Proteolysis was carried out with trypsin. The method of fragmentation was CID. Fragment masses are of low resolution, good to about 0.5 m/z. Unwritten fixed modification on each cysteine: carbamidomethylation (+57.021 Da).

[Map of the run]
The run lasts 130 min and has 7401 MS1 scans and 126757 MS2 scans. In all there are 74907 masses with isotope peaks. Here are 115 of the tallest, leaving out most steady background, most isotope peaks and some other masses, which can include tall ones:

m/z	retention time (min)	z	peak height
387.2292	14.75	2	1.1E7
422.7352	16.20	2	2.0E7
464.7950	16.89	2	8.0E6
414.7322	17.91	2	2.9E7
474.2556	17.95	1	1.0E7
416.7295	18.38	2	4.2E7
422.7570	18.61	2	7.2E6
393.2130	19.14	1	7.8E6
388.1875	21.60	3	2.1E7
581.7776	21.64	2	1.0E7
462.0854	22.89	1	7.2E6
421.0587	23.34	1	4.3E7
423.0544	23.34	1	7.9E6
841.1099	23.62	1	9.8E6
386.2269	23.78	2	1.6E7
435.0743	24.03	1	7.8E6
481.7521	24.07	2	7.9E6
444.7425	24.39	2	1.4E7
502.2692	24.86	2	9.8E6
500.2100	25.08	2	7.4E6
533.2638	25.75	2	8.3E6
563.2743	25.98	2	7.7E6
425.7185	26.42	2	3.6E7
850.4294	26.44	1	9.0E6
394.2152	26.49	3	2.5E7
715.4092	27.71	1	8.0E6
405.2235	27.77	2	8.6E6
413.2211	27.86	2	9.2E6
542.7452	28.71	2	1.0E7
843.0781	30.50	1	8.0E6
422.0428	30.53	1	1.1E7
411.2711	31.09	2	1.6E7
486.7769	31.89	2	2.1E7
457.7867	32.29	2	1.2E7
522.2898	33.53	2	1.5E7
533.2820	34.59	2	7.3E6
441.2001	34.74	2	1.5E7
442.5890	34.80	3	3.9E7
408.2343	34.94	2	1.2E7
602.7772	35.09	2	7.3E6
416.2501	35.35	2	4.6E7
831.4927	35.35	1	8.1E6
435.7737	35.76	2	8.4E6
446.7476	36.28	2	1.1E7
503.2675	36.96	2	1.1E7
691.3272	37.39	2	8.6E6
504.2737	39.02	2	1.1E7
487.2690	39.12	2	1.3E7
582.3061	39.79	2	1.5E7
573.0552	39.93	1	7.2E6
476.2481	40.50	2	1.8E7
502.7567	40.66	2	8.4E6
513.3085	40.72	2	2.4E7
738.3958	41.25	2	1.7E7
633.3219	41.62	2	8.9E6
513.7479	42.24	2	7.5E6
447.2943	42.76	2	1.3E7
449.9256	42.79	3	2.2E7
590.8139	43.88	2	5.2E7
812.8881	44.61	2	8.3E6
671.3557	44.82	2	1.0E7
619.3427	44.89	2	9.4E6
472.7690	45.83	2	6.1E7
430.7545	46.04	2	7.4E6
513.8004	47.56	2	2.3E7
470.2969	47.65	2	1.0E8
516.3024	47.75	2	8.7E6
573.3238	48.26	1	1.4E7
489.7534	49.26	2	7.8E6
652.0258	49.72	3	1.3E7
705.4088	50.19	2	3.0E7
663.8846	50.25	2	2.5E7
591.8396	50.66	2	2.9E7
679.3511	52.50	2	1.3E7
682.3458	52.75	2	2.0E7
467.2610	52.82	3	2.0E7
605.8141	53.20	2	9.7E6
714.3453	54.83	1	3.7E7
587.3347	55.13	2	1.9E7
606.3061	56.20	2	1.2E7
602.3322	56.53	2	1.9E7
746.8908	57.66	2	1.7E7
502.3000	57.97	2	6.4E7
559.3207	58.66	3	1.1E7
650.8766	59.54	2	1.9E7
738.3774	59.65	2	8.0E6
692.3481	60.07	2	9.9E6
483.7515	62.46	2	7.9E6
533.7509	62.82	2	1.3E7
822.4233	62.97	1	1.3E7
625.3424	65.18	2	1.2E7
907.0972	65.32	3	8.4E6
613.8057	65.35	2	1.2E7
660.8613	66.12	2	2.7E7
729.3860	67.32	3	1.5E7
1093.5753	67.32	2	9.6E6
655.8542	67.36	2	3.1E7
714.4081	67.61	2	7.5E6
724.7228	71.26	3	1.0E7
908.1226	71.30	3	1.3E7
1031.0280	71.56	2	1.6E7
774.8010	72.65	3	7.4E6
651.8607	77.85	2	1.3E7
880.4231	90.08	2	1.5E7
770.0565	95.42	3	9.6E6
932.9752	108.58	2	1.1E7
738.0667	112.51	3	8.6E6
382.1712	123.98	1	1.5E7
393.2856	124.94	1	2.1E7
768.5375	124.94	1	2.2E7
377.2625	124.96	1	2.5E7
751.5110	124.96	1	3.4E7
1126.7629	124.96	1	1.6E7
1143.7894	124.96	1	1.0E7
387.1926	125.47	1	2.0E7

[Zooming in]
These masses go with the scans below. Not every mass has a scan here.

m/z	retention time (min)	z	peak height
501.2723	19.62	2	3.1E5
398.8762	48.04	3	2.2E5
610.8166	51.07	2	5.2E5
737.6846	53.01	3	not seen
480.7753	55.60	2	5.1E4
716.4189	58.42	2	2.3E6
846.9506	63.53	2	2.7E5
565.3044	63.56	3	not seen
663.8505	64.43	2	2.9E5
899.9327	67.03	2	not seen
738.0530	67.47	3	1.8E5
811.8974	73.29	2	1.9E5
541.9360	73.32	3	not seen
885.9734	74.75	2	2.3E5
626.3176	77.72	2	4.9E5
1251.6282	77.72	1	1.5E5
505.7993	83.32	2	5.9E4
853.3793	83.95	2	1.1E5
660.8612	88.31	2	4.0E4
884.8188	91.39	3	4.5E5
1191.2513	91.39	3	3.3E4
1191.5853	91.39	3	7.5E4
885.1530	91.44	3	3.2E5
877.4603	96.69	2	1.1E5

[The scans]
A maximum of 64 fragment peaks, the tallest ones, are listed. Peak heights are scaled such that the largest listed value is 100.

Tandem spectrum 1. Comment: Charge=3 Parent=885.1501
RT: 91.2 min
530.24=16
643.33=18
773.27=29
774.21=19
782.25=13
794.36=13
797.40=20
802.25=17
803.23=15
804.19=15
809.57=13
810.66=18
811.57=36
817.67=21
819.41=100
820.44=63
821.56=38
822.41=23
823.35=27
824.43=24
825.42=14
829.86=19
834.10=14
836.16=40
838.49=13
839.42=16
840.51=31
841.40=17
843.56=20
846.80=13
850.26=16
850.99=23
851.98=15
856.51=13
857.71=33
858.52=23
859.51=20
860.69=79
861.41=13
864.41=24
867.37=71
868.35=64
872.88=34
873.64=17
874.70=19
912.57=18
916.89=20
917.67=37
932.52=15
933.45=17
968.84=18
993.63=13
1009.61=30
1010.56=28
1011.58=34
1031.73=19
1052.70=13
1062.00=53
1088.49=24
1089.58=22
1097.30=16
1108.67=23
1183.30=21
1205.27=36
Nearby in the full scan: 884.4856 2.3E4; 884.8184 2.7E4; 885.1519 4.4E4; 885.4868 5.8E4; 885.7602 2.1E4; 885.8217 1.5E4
Leading candidate: FPTNATLQSEITQLVQTHILELR at M+1, 65%
Fragment matches:
y4: 530.24
y5: 643.33
y22³⁺: 836.16
y8: 1009.61
b19²⁺ or y18²⁺: 1062.00
y19²⁺: 1097.30
y9: 1108.67
b21²⁺: 1183.30

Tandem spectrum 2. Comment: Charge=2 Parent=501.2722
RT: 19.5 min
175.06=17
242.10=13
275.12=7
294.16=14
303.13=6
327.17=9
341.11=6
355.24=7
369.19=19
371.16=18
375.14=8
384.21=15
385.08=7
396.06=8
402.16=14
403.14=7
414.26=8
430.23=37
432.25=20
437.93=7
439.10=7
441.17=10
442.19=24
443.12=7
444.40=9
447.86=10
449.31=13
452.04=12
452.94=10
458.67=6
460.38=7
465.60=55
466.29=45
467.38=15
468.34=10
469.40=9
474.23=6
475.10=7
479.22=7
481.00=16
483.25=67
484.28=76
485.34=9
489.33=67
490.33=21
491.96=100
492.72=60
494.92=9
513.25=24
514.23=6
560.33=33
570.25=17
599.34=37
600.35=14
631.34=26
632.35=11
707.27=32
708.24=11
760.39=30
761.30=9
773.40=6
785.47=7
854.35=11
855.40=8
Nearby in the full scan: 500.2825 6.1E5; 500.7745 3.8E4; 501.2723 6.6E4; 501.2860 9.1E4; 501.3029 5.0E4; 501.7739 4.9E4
Leading candidate: AAVEAAGGTVR, 99%
Fragment matches:
y1: 175.06
b3: 242.10
b4: 371.16
y3: 375.14
y9²⁺: 430.23
y4: 432.25
b5: 442.19
b5 13C: 443.12
y10²⁺: 465.60
y5: 489.33
y5 13C: 490.33
precursor-H2O²⁺: 491.96
b6: 513.25
b6 13C: 514.23
y6: 560.33
b7: 570.25
y7: 631.34
y7 13C: 632.35
y8: 760.39
y8 13C: 761.30

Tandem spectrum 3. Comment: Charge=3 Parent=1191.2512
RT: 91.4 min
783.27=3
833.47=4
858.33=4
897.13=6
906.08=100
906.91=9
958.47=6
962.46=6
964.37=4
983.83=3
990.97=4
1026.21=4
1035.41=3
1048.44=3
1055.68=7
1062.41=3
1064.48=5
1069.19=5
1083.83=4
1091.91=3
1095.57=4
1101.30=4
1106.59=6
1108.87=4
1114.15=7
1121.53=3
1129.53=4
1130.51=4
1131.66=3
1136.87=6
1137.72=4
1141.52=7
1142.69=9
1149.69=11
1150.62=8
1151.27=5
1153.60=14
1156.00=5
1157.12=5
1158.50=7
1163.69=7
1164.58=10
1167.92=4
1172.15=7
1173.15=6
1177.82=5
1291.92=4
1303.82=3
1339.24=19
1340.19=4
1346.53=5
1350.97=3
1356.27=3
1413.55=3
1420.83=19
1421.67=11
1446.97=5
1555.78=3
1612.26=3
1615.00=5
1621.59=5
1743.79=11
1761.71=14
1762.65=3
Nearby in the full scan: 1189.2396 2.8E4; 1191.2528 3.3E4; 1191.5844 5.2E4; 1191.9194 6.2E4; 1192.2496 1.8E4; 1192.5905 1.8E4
Leading candidate: TELCDLYGSFLYSVLPPGDEDLKGDEVEVIAK, 90%
Fragment matches:
y17²⁺: 906.08
y18²⁺: 962.46
y25²⁺: 1339.24
y26²⁺: 1420.83
y29²⁺: 1615.00
b15-H2O: 1743.79
b15: 1761.71
b15 13C: 1762.65

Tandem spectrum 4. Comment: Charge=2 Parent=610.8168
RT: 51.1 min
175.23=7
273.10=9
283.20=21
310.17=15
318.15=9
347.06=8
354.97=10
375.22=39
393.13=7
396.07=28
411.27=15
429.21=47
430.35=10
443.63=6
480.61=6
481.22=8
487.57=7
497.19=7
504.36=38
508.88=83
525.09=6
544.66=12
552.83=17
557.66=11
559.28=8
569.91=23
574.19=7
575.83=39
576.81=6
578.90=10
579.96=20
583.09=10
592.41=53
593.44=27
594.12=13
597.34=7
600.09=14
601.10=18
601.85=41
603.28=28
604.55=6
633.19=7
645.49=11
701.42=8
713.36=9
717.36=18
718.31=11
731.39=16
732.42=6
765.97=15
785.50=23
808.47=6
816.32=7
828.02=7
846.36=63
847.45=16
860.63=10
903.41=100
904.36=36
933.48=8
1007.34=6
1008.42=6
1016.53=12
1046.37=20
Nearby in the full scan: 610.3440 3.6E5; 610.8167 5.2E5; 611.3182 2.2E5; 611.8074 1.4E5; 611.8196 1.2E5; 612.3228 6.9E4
Leading candidate: GFIGDQVESIR, 99%
Fragment matches:
y1: 175.23
b3: 318.15
y3 or b4: 375.22
y4: 504.36
y9²⁺: 508.88
precursor-H2O²⁺: 601.85
y5: 603.28
y6-H2O: 713.36
b7: 717.36
b7 13C: 718.31
y6: 731.39
y6 13C: 732.42
y7: 846.36
y7 13C: 847.45
y8: 903.41
y8 13C: 904.36
b9: 933.48
y9: 1016.53
b10: 1046.37

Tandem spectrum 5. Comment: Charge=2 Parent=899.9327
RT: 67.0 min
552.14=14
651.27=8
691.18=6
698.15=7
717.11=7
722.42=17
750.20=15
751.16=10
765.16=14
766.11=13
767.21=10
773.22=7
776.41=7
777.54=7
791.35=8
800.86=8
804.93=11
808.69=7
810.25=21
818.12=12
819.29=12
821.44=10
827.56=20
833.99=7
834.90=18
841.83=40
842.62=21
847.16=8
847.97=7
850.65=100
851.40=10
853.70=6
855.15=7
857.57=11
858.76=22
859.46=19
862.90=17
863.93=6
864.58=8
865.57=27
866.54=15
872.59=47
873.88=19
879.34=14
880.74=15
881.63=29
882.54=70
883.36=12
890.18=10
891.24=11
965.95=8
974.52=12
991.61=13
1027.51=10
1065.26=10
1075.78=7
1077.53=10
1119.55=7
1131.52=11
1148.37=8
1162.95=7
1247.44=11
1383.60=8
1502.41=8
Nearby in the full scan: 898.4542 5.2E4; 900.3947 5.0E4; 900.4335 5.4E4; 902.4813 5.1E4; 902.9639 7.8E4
Leading candidate: DGNETYQGLVAVYDVR, 99%
Fragment matches:
y4: 552.14
y5: 651.27
y6: 722.42
b7-NH3: 791.35
y7: 821.44
b8-H2O: 847.16
precursor-H2O²⁺: 891.24
y9-NH3: 974.52
y9: 991.61
b10: 1077.53
y10: 1119.55
b11-NH3: 1131.52
b11: 1148.37
b12: 1247.44
y12: 1383.60

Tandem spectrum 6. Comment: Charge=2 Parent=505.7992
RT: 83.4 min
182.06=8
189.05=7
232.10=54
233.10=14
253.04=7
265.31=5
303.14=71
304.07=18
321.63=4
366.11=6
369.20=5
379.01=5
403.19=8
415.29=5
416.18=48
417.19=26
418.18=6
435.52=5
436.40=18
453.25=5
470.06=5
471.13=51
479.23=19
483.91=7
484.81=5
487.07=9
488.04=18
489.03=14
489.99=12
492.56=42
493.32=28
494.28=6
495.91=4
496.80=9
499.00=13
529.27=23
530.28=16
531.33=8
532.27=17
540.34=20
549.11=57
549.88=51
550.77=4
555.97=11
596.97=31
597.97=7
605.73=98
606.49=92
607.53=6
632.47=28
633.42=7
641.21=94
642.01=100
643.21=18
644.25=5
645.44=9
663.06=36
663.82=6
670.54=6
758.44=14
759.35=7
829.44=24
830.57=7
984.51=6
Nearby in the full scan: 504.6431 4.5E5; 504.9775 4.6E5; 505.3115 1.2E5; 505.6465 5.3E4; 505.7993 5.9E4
Leading candidate: LIAAYLLAY, 75%
Fragment matches:
y1: 182.06
y2: 253.04
y3: 366.11
b4: 369.20
y4: 479.23
precursor-H2O²⁺: 496.80
b5: 532.27
y5: 642.01
y5 13C: 643.21
b6: 645.44
b7: 758.44
b7 13C: 759.35
b8: 829.44
b8 13C: 830.57

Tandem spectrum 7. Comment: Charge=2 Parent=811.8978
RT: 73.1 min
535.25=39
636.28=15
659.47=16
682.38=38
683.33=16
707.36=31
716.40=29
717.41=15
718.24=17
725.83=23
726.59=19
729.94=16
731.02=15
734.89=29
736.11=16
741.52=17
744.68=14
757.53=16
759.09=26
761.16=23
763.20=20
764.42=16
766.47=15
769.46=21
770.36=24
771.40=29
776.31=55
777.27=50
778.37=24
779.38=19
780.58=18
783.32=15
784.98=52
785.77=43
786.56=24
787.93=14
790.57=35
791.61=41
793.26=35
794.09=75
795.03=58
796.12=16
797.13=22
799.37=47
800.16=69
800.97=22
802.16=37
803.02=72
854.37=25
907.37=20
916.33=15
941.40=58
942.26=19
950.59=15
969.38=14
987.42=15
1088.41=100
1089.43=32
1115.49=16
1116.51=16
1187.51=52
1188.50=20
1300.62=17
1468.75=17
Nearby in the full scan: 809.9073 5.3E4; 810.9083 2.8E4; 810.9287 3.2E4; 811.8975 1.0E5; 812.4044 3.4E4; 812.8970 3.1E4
Leading candidate: GPPALVFSFAQMDDK, 99%
Fragment matches:
b6: 535.25
y5: 636.28
b7: 682.38
b7 13C: 683.33
y6: 707.36
y13²⁺: 734.89
b8: 769.46
precursor-H2O²⁺: 803.02
y7: 854.37
b9: 916.33
y8: 941.40
y8 13C: 942.26
b10: 987.42
y9: 1088.41
y9 13C: 1089.43
b11: 1115.49
y10: 1187.51
y10 13C: 1188.50
y11: 1300.62
y13: 1468.75

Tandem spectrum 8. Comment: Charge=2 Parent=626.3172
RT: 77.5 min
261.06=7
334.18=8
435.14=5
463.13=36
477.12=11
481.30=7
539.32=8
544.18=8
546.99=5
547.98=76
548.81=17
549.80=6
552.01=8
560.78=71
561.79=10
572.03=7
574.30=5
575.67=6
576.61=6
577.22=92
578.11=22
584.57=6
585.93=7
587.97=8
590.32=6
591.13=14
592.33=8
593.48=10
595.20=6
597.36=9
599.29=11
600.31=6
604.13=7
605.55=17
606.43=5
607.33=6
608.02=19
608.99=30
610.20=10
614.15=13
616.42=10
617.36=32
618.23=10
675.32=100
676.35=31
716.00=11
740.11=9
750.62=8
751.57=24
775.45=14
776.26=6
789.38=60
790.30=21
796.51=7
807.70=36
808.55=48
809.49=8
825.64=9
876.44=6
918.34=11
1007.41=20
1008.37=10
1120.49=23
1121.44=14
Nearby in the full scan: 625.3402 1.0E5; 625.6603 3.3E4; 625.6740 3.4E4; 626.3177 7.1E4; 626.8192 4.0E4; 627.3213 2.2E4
Leading candidate: GYIENPTTMLL, 99%
Fragment matches:
b3: 334.18
a4: 435.14
b4: 463.13
y4: 477.12
b5: 577.22
b5 13C: 578.11
precursor-H2O²⁺: 617.36
y6: 675.32
y6 13C: 676.35
b7: 775.45
b7 13C: 776.26
y7: 789.38
y7 13C: 790.30
b8: 876.44
y8: 918.34
b9: 1007.41
b9 13C: 1008.37
b10: 1120.49
b10 13C: 1121.44

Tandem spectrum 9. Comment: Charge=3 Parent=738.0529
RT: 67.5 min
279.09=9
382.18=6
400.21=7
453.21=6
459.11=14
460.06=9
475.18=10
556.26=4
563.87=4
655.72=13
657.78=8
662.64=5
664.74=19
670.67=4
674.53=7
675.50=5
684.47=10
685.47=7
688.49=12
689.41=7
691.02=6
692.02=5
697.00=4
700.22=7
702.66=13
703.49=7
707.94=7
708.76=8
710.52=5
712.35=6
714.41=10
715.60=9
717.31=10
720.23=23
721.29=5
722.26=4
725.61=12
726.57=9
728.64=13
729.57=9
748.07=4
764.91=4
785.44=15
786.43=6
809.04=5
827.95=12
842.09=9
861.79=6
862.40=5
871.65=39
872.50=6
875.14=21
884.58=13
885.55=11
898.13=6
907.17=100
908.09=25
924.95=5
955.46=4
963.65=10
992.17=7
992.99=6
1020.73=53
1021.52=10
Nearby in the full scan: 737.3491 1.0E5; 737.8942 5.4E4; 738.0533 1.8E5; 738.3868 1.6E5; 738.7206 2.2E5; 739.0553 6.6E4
Leading candidate: TAGGIASCGLTHMAVTPLDLVK, 99%
Fragment matches:
b5-H2O: 382.18
b5: 400.21
b6-H2O: 453.21
b12²⁺: 563.87
b14²⁺: 664.74
y6: 684.47
b15²⁺: 714.41
y14²⁺: 748.07
b16²⁺: 764.91
y7: 785.44
y7 13C: 786.43
y15²⁺: 827.95
y16²⁺: 871.65
y8: 884.58
y17²⁺: 907.17
y9: 955.46
y18²⁺: 963.65
y19²⁺: 992.17
y20²⁺: 1020.73

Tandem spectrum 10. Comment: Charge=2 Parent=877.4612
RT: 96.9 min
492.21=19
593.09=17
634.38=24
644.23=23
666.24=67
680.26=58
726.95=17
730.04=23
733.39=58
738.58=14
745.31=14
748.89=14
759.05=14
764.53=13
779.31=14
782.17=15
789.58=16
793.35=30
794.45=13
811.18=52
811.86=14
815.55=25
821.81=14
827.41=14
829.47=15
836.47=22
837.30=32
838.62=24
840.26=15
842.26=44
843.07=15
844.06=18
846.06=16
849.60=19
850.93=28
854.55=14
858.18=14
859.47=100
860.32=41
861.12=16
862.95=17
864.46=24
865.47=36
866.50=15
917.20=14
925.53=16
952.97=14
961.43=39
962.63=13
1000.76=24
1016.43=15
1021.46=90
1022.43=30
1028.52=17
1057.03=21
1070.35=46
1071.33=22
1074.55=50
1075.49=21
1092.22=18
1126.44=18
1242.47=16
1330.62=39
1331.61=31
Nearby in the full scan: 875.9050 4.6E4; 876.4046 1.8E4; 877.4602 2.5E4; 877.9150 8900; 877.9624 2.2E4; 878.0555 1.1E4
Leading candidate: (-17.03)-QAIQPLVEVLSTGMER, 99%
Fragment matches:
y4: 492.21
y5: 593.09
b6: 634.38
y6: 680.26
y13²⁺: 730.04
b7: 733.39
y7: 793.35
y7 13C: 794.45
b9: 961.43
y9: 1021.46
y9 13C: 1022.43
b10: 1074.55
b10 13C: 1075.49
y12: 1330.62
y12 13C: 1331.61

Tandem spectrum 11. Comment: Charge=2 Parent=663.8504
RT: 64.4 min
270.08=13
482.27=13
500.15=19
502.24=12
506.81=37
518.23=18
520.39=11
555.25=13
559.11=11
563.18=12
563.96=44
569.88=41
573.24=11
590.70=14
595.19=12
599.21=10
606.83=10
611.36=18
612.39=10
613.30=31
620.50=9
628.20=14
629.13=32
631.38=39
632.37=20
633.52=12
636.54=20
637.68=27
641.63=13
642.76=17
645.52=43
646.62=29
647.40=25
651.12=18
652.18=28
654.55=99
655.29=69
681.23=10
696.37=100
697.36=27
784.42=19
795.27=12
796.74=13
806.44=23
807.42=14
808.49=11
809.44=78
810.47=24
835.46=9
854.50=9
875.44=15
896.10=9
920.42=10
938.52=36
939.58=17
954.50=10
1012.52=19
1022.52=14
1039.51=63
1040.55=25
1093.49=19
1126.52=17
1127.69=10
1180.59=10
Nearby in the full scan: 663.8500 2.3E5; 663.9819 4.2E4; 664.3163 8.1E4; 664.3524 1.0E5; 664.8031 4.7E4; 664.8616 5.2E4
Leading candidate: STVTELPFFASK, 99%
Fragment matches:
b3-H2O: 270.08
b5-H2O: 500.15
b5: 518.23
y9²⁺: 520.39
y10²⁺: 569.88
y5: 599.21
b6-H2O: 613.30
y11²⁺: 620.50
b6: 631.38
b6 13C: 632.37
precursor-H2O²⁺: 654.55
y6: 696.37
y6 13C: 697.36
y7: 809.44
y7 13C: 810.47
b8: 875.44
y8: 938.52
y8 13C: 939.58
b9: 1022.52
y9: 1039.51
y9 13C: 1040.55
b10: 1093.49
b11: 1180.59

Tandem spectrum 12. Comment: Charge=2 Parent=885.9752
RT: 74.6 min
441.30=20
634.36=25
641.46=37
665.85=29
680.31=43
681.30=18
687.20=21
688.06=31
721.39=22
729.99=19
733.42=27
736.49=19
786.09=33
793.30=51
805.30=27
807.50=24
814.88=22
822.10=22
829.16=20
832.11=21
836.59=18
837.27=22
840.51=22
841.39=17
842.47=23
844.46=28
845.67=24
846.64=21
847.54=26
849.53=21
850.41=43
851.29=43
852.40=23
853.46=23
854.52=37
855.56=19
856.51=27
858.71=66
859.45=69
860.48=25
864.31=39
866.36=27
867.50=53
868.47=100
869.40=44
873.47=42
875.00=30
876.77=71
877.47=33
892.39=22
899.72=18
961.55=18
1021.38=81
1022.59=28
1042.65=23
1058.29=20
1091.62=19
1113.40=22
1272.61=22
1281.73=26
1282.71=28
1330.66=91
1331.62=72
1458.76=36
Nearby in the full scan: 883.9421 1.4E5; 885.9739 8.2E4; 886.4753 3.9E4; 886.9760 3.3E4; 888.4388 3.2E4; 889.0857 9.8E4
Compared with scan 10, this peptide measures about 17.03 Da heavier. Shared peaks include scan 10's y6, y7, y9, y12 and y13²⁺. Shifted by that mass: that scan's b10 to 1091.62.
Leading candidate: QAIQPLVEVLSTGMER, 99%
Fragment matches:
b4: 441.30
b6-NH3: 634.36
y12²⁺: 665.85
y6: 680.31
y6 13C: 681.30
y13²⁺: 729.99
b7-NH3: 733.42
y7: 793.30
y15²⁺: 822.10
precursor-H2O²⁺: 876.77
y8: 892.39
b9-NH3: 961.55
y9: 1021.38
b10: 1091.62
y12: 1330.66
y12 13C: 1331.62
y13: 1458.76

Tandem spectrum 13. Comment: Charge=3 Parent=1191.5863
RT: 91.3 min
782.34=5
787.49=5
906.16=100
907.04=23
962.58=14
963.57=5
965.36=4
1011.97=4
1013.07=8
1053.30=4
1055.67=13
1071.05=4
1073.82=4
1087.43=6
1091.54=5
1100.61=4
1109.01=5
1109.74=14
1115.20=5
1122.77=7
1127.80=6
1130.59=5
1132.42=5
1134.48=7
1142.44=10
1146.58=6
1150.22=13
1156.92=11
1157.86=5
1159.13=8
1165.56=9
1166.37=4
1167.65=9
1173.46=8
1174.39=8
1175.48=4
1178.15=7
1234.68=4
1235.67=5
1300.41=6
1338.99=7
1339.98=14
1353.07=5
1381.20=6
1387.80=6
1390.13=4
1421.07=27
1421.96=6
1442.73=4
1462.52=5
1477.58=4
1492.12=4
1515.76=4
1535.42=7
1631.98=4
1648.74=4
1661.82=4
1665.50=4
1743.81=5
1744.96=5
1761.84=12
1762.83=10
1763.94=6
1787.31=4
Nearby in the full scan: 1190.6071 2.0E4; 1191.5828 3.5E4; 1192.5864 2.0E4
Leading candidate: TELCDLYGSFLYSVLPPGDEDLKGDEVEVIAK at M+1, 90%
Fragment matches:
y7: 787.49
y17²⁺: 906.16
y18²⁺: 962.58
y19²⁺: 1011.97
y20²⁺ or b19-H2O²⁺: 1055.67
y26²⁺: 1421.07
b12: 1462.52
b14: 1648.74
b15-H2O: 1743.81
b15-H2O 13C: 1744.96
b15: 1761.84
b15 13C: 1762.83

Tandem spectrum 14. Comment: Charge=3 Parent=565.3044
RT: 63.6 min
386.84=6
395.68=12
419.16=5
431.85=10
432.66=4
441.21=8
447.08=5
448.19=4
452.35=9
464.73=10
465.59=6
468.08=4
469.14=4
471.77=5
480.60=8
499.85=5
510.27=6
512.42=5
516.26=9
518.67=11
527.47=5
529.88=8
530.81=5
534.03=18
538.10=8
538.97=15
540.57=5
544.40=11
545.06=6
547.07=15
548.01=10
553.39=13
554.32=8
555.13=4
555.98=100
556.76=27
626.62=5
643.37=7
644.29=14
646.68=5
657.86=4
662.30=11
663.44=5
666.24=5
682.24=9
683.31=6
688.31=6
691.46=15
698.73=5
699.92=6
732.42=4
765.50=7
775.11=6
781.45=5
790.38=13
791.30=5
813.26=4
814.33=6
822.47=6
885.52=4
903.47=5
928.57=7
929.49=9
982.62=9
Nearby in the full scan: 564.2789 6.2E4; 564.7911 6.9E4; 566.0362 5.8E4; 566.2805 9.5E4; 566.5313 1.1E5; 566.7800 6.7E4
Leading candidate: ELAQQYGIQGFPTIK at M+1, 35%
Fragment matches:
y7²⁺ or b7²⁺: 395.68
y4-NH3: 441.21
y8²⁺ or b8²⁺: 452.35
y9²⁺: 480.60
b9²⁺: 516.26
y10-H2O²⁺ or b5-NH3: 553.39
y6-H2O: 644.29
y6: 662.30
y6 13C: 663.44
y7 or b7: 790.38

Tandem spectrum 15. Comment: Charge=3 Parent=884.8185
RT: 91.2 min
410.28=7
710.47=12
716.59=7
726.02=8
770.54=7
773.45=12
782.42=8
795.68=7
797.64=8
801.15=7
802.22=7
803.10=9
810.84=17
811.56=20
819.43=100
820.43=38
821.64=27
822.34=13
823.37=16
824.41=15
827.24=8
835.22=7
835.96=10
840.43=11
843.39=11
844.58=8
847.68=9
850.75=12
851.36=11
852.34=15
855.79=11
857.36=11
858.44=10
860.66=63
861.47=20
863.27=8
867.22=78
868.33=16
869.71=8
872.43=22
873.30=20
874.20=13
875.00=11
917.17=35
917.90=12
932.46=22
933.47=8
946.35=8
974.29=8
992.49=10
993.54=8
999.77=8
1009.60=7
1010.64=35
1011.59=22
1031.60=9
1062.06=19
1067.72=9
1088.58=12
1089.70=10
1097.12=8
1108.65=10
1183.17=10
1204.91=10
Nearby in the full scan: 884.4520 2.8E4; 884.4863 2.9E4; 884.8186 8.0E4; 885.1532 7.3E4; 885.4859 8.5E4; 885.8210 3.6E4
Leading candidate: FPTNATLQSEITQLVQTHILELR, 90%
Fragment matches:
b13²⁺: 716.59
y13²⁺: 782.42
b15²⁺: 822.34
y22³⁺: 835.96
y8-NH3: 992.49
y8-NH3 13C: 993.54
y8: 1009.60
y17²⁺: 1010.64
b19²⁺ or y18²⁺: 1062.06
y19²⁺: 1097.12
y9: 1108.65
b21²⁺: 1183.17
y21²⁺: 1204.91

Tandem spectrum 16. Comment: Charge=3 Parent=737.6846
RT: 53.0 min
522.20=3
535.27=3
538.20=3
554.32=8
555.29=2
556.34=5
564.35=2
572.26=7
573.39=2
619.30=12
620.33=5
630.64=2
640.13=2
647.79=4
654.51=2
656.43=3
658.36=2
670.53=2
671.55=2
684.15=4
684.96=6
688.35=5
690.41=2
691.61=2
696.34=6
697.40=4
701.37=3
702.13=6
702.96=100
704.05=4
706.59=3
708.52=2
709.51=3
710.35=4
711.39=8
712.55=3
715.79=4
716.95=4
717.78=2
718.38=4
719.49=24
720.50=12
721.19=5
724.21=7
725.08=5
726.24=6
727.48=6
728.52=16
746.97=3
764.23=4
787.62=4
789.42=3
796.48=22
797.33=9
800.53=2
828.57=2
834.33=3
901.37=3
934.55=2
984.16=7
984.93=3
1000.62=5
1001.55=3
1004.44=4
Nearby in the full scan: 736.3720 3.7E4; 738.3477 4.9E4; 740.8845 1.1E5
Leading candidate: NKDYGGEPFIDGQAVPYDPK at M+1, 55%
Fragment matches:
y4: 522.20
y5: 619.30
y5 13C: 620.33
b13²⁺: 711.39
y6: 718.38
b7: 764.23
y7: 789.42
b15²⁺: 796.48

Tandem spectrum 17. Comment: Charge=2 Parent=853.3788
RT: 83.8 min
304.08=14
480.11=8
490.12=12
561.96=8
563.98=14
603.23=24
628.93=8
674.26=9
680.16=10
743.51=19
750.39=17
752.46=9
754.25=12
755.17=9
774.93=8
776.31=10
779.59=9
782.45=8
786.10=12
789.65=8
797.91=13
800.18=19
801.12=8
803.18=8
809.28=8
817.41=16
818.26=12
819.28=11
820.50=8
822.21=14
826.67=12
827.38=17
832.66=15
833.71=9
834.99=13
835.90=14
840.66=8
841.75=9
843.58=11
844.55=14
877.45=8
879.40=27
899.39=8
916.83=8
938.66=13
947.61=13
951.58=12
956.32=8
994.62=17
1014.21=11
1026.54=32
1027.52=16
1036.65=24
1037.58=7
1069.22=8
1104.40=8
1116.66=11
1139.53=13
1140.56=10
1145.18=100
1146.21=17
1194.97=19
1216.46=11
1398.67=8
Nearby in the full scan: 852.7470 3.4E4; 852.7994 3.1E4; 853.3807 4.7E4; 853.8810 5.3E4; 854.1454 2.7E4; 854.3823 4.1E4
Leading candidate: CFDGSLFEFIADER, 99%
Fragment matches:
y2: 304.08
b4: 480.11
y4: 490.12
y5: 603.23
b6: 680.16
y6: 750.39
b7-H2O: 809.28
b7: 827.38
precursor-H2O²⁺: 844.55
y7: 879.40
b8: 956.32
y8: 1026.54
y8 13C: 1027.52
y9: 1139.53
y9 13C: 1140.56
b10: 1216.46
y12: 1398.67

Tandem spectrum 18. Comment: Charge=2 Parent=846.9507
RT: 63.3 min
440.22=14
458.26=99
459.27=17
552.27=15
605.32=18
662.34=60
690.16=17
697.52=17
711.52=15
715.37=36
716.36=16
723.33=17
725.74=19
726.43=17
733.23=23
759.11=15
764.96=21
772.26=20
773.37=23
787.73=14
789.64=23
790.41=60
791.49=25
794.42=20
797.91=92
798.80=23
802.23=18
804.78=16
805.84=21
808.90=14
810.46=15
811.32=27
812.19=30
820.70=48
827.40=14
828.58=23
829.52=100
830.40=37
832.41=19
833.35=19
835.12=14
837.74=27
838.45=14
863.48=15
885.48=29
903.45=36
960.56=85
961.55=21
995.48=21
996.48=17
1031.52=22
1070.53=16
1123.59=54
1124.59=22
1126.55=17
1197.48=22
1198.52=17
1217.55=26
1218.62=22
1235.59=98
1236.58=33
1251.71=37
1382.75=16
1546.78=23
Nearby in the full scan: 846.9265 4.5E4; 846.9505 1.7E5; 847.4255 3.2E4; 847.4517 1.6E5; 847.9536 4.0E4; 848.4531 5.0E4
Leading candidate: ELAQQYGIQGFPTIK, 99%
Fragment matches:
y4-H2O: 440.22
y4: 458.26
y4 13C: 459.27
b5-H2O: 552.27
y5: 605.32
y6: 662.34
b6-H2O: 715.37
b6: 733.23
b7-H2O: 772.26
b7-NH3 or y7-NH3: 773.37
y7: 790.41
y7 13C: 791.49
b8-H2O or y8-H2O: 885.48
y8 or b8: 903.45
y9: 960.56
y9 13C: 961.55
b9: 1031.52
b10-H2O: 1070.53
y10: 1123.59
y10 13C: 1124.59
b11-H2O: 1217.55
b11-H2O 13C: 1218.62
b11: 1235.59
b11 13C: 1236.58
y11: 1251.71
b14: 1546.78

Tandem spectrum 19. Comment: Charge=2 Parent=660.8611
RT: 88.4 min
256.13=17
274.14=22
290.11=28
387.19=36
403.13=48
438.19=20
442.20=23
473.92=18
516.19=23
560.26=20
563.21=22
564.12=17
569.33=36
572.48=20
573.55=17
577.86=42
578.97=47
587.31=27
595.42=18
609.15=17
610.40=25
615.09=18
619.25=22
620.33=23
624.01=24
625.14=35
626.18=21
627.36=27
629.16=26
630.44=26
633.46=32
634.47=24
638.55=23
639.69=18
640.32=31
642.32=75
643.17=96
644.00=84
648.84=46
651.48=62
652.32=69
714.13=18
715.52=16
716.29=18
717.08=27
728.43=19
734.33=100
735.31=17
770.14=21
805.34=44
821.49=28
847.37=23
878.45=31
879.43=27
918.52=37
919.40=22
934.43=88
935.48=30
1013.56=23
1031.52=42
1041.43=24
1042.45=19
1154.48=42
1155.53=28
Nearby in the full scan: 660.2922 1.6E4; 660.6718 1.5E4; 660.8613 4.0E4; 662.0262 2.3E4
Leading candidate: DSAISIFALLDR, 80%; alternatively DSAISLFALLDR, 15%
I/L variants: identical fragment masses.
Fragment matches (first sequence):
b3-H2O: 256.13
b3: 274.14
y2: 290.11
b4: 387.19
y3: 403.13
y4: 516.19
y5-H2O or b6-H2O: 569.33
y5: 587.31
precursor-H2O²⁺: 651.48
b7-H2O: 716.29
y6: 734.33
y6 13C: 735.31
b8: 805.34
y7: 847.37
b9: 918.52
b9 13C: 919.40
y8: 934.43
y8 13C: 935.48
b10-H2O: 1013.56
b10: 1031.52

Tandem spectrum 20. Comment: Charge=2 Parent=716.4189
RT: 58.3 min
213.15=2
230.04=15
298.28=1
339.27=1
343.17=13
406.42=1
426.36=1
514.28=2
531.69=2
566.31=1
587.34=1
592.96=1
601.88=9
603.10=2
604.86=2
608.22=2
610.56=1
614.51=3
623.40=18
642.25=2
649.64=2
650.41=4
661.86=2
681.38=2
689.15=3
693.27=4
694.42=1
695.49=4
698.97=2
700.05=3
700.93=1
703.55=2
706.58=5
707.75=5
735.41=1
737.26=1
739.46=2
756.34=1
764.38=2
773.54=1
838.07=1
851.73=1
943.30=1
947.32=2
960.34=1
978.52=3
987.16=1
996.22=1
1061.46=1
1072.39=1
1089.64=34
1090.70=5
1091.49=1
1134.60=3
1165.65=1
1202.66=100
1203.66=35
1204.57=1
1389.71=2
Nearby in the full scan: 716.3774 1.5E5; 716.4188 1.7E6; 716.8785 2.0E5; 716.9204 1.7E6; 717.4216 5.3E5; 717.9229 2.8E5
Leading candidate: LLAGVTIAHGGVIPN, 50%; alternatively LLAGVTIAHGGVLPN, 50%
I/L variants: identical fragment masses.
Fragment matches (first sequence):
y2: 230.04
y3: 343.17
b13²⁺: 601.88
b7-H2O: 650.41
y7: 693.27
y7 13C: 694.42
b8: 739.46
y8: 764.38
y10: 978.52
b12: 1089.64
b12 13C: 1090.70
y12: 1134.60
b13: 1202.66
b13 13C: 1203.66

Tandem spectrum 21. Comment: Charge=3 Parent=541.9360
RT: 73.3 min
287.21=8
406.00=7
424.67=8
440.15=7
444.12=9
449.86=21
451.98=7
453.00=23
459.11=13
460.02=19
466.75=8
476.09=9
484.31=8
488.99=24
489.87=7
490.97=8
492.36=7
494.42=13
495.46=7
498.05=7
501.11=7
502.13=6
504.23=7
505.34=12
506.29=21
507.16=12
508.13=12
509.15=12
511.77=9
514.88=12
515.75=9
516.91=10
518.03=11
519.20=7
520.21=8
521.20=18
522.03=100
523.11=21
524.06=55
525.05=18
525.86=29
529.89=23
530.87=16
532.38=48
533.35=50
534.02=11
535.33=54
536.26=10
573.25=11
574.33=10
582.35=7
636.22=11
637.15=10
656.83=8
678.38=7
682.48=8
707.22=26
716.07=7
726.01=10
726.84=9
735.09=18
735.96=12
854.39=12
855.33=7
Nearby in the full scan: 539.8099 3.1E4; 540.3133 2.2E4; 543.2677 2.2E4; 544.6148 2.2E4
Leading candidate: GPPALVFSFAQMDDK at M+1, 75%
Fragment matches:
b10²⁺: 494.42
y4: 508.13
b6: 535.33
b6 13C: 536.26
y5: 636.22
b7: 682.48
y6: 707.22
y13²⁺: 735.09
y7: 854.39
y7 13C: 855.33

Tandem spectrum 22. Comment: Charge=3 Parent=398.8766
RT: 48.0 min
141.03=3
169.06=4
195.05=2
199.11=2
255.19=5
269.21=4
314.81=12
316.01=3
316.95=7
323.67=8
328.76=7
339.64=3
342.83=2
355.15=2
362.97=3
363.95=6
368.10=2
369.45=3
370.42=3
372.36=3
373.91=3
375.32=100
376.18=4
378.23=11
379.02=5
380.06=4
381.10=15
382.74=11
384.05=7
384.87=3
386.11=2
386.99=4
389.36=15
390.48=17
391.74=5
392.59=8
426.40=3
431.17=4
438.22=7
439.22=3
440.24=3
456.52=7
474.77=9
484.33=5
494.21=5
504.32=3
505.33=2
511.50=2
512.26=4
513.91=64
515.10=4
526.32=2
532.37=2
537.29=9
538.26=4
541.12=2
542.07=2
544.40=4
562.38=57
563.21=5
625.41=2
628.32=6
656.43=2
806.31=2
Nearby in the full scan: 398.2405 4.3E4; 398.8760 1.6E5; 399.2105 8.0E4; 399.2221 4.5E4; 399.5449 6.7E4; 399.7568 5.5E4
Leading candidate: APFDLFDNKK, 99%
Fragment matches:
b2: 169.06
y9³⁺: 375.32
y6²⁺: 382.74
y3: 389.36
b4: 431.17
y7²⁺: 440.24
y4: 504.32
y8²⁺: 513.91
b5-H2O: 526.32
b5: 544.40
y9²⁺: 562.38
b7: 806.31

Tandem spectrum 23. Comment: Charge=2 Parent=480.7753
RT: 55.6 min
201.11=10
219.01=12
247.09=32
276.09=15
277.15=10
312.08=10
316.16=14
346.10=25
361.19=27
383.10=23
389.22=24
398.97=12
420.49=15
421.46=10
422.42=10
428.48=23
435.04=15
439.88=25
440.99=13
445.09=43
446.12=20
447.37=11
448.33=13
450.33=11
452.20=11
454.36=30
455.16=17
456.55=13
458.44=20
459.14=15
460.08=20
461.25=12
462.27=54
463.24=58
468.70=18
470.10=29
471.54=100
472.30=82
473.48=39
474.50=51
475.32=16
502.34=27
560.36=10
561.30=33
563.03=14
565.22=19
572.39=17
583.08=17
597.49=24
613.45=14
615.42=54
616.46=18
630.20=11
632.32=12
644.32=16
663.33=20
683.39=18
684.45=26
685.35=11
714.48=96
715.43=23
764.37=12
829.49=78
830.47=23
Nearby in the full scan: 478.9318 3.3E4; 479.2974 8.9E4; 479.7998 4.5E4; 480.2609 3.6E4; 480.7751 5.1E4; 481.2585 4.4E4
Leading candidate: MDVLLLEK, 99%
Fragment matches:
a2: 219.01
b2: 247.09
y2: 276.09
b3: 346.10
y3: 389.22
b4: 459.14
precursor-H2O²⁺: 471.54
y4: 502.34
b5: 572.39
y5: 615.42
y5 13C: 616.46
y6: 714.48
y6 13C: 715.43
y7: 829.49
y7 13C: 830.47

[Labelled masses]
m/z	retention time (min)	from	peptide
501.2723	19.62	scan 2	AAVEAAGGTVR
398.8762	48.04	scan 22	APFDLFDNKK
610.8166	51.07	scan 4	GFIGDQVESIR
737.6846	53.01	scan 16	NKDYGGEPFIDGQAVPYDPK at M+1 (uncertain)
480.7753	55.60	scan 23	MDVLLLEK
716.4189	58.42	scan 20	LLAGVTIAHGGVIPN (I or L uncertain)
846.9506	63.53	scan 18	ELAQQYGIQGFPTIK
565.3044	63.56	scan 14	ELAQQYGIQGFPTIK at M+1 (only a guess)
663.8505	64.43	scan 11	STVTELPFFASK
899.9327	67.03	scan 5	DGNETYQGLVAVYDVR
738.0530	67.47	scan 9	TAGGIASCGLTHMAVTPLDLVK
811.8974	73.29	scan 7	GPPALVFSFAQMDDK
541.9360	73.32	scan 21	GPPALVFSFAQMDDK at M+1 (uncertain)
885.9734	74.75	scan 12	QAIQPLVEVLSTGMER
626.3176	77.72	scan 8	GYIENPTTMLL
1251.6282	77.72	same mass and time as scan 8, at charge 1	GYIENPTTMLL
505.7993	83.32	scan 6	LIAAYLLAY (uncertain)
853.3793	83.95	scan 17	CFDGSLFEFIADER
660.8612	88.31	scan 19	DSAISIFALLDR (I or L uncertain)
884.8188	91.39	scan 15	FPTNATLQSEITQLVQTHILELR
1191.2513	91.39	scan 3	TELCDLYGSFLYSVLPPGDEDLKGDEVEVIAK
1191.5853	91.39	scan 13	TELCDLYGSFLYSVLPPGDEDLKGDEVEVIAK at M+1
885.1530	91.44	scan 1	FPTNATLQSEITQLVQTHILELR at M+1 (uncertain)
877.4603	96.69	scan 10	(-17.03)-QAIQPLVEVLSTGMER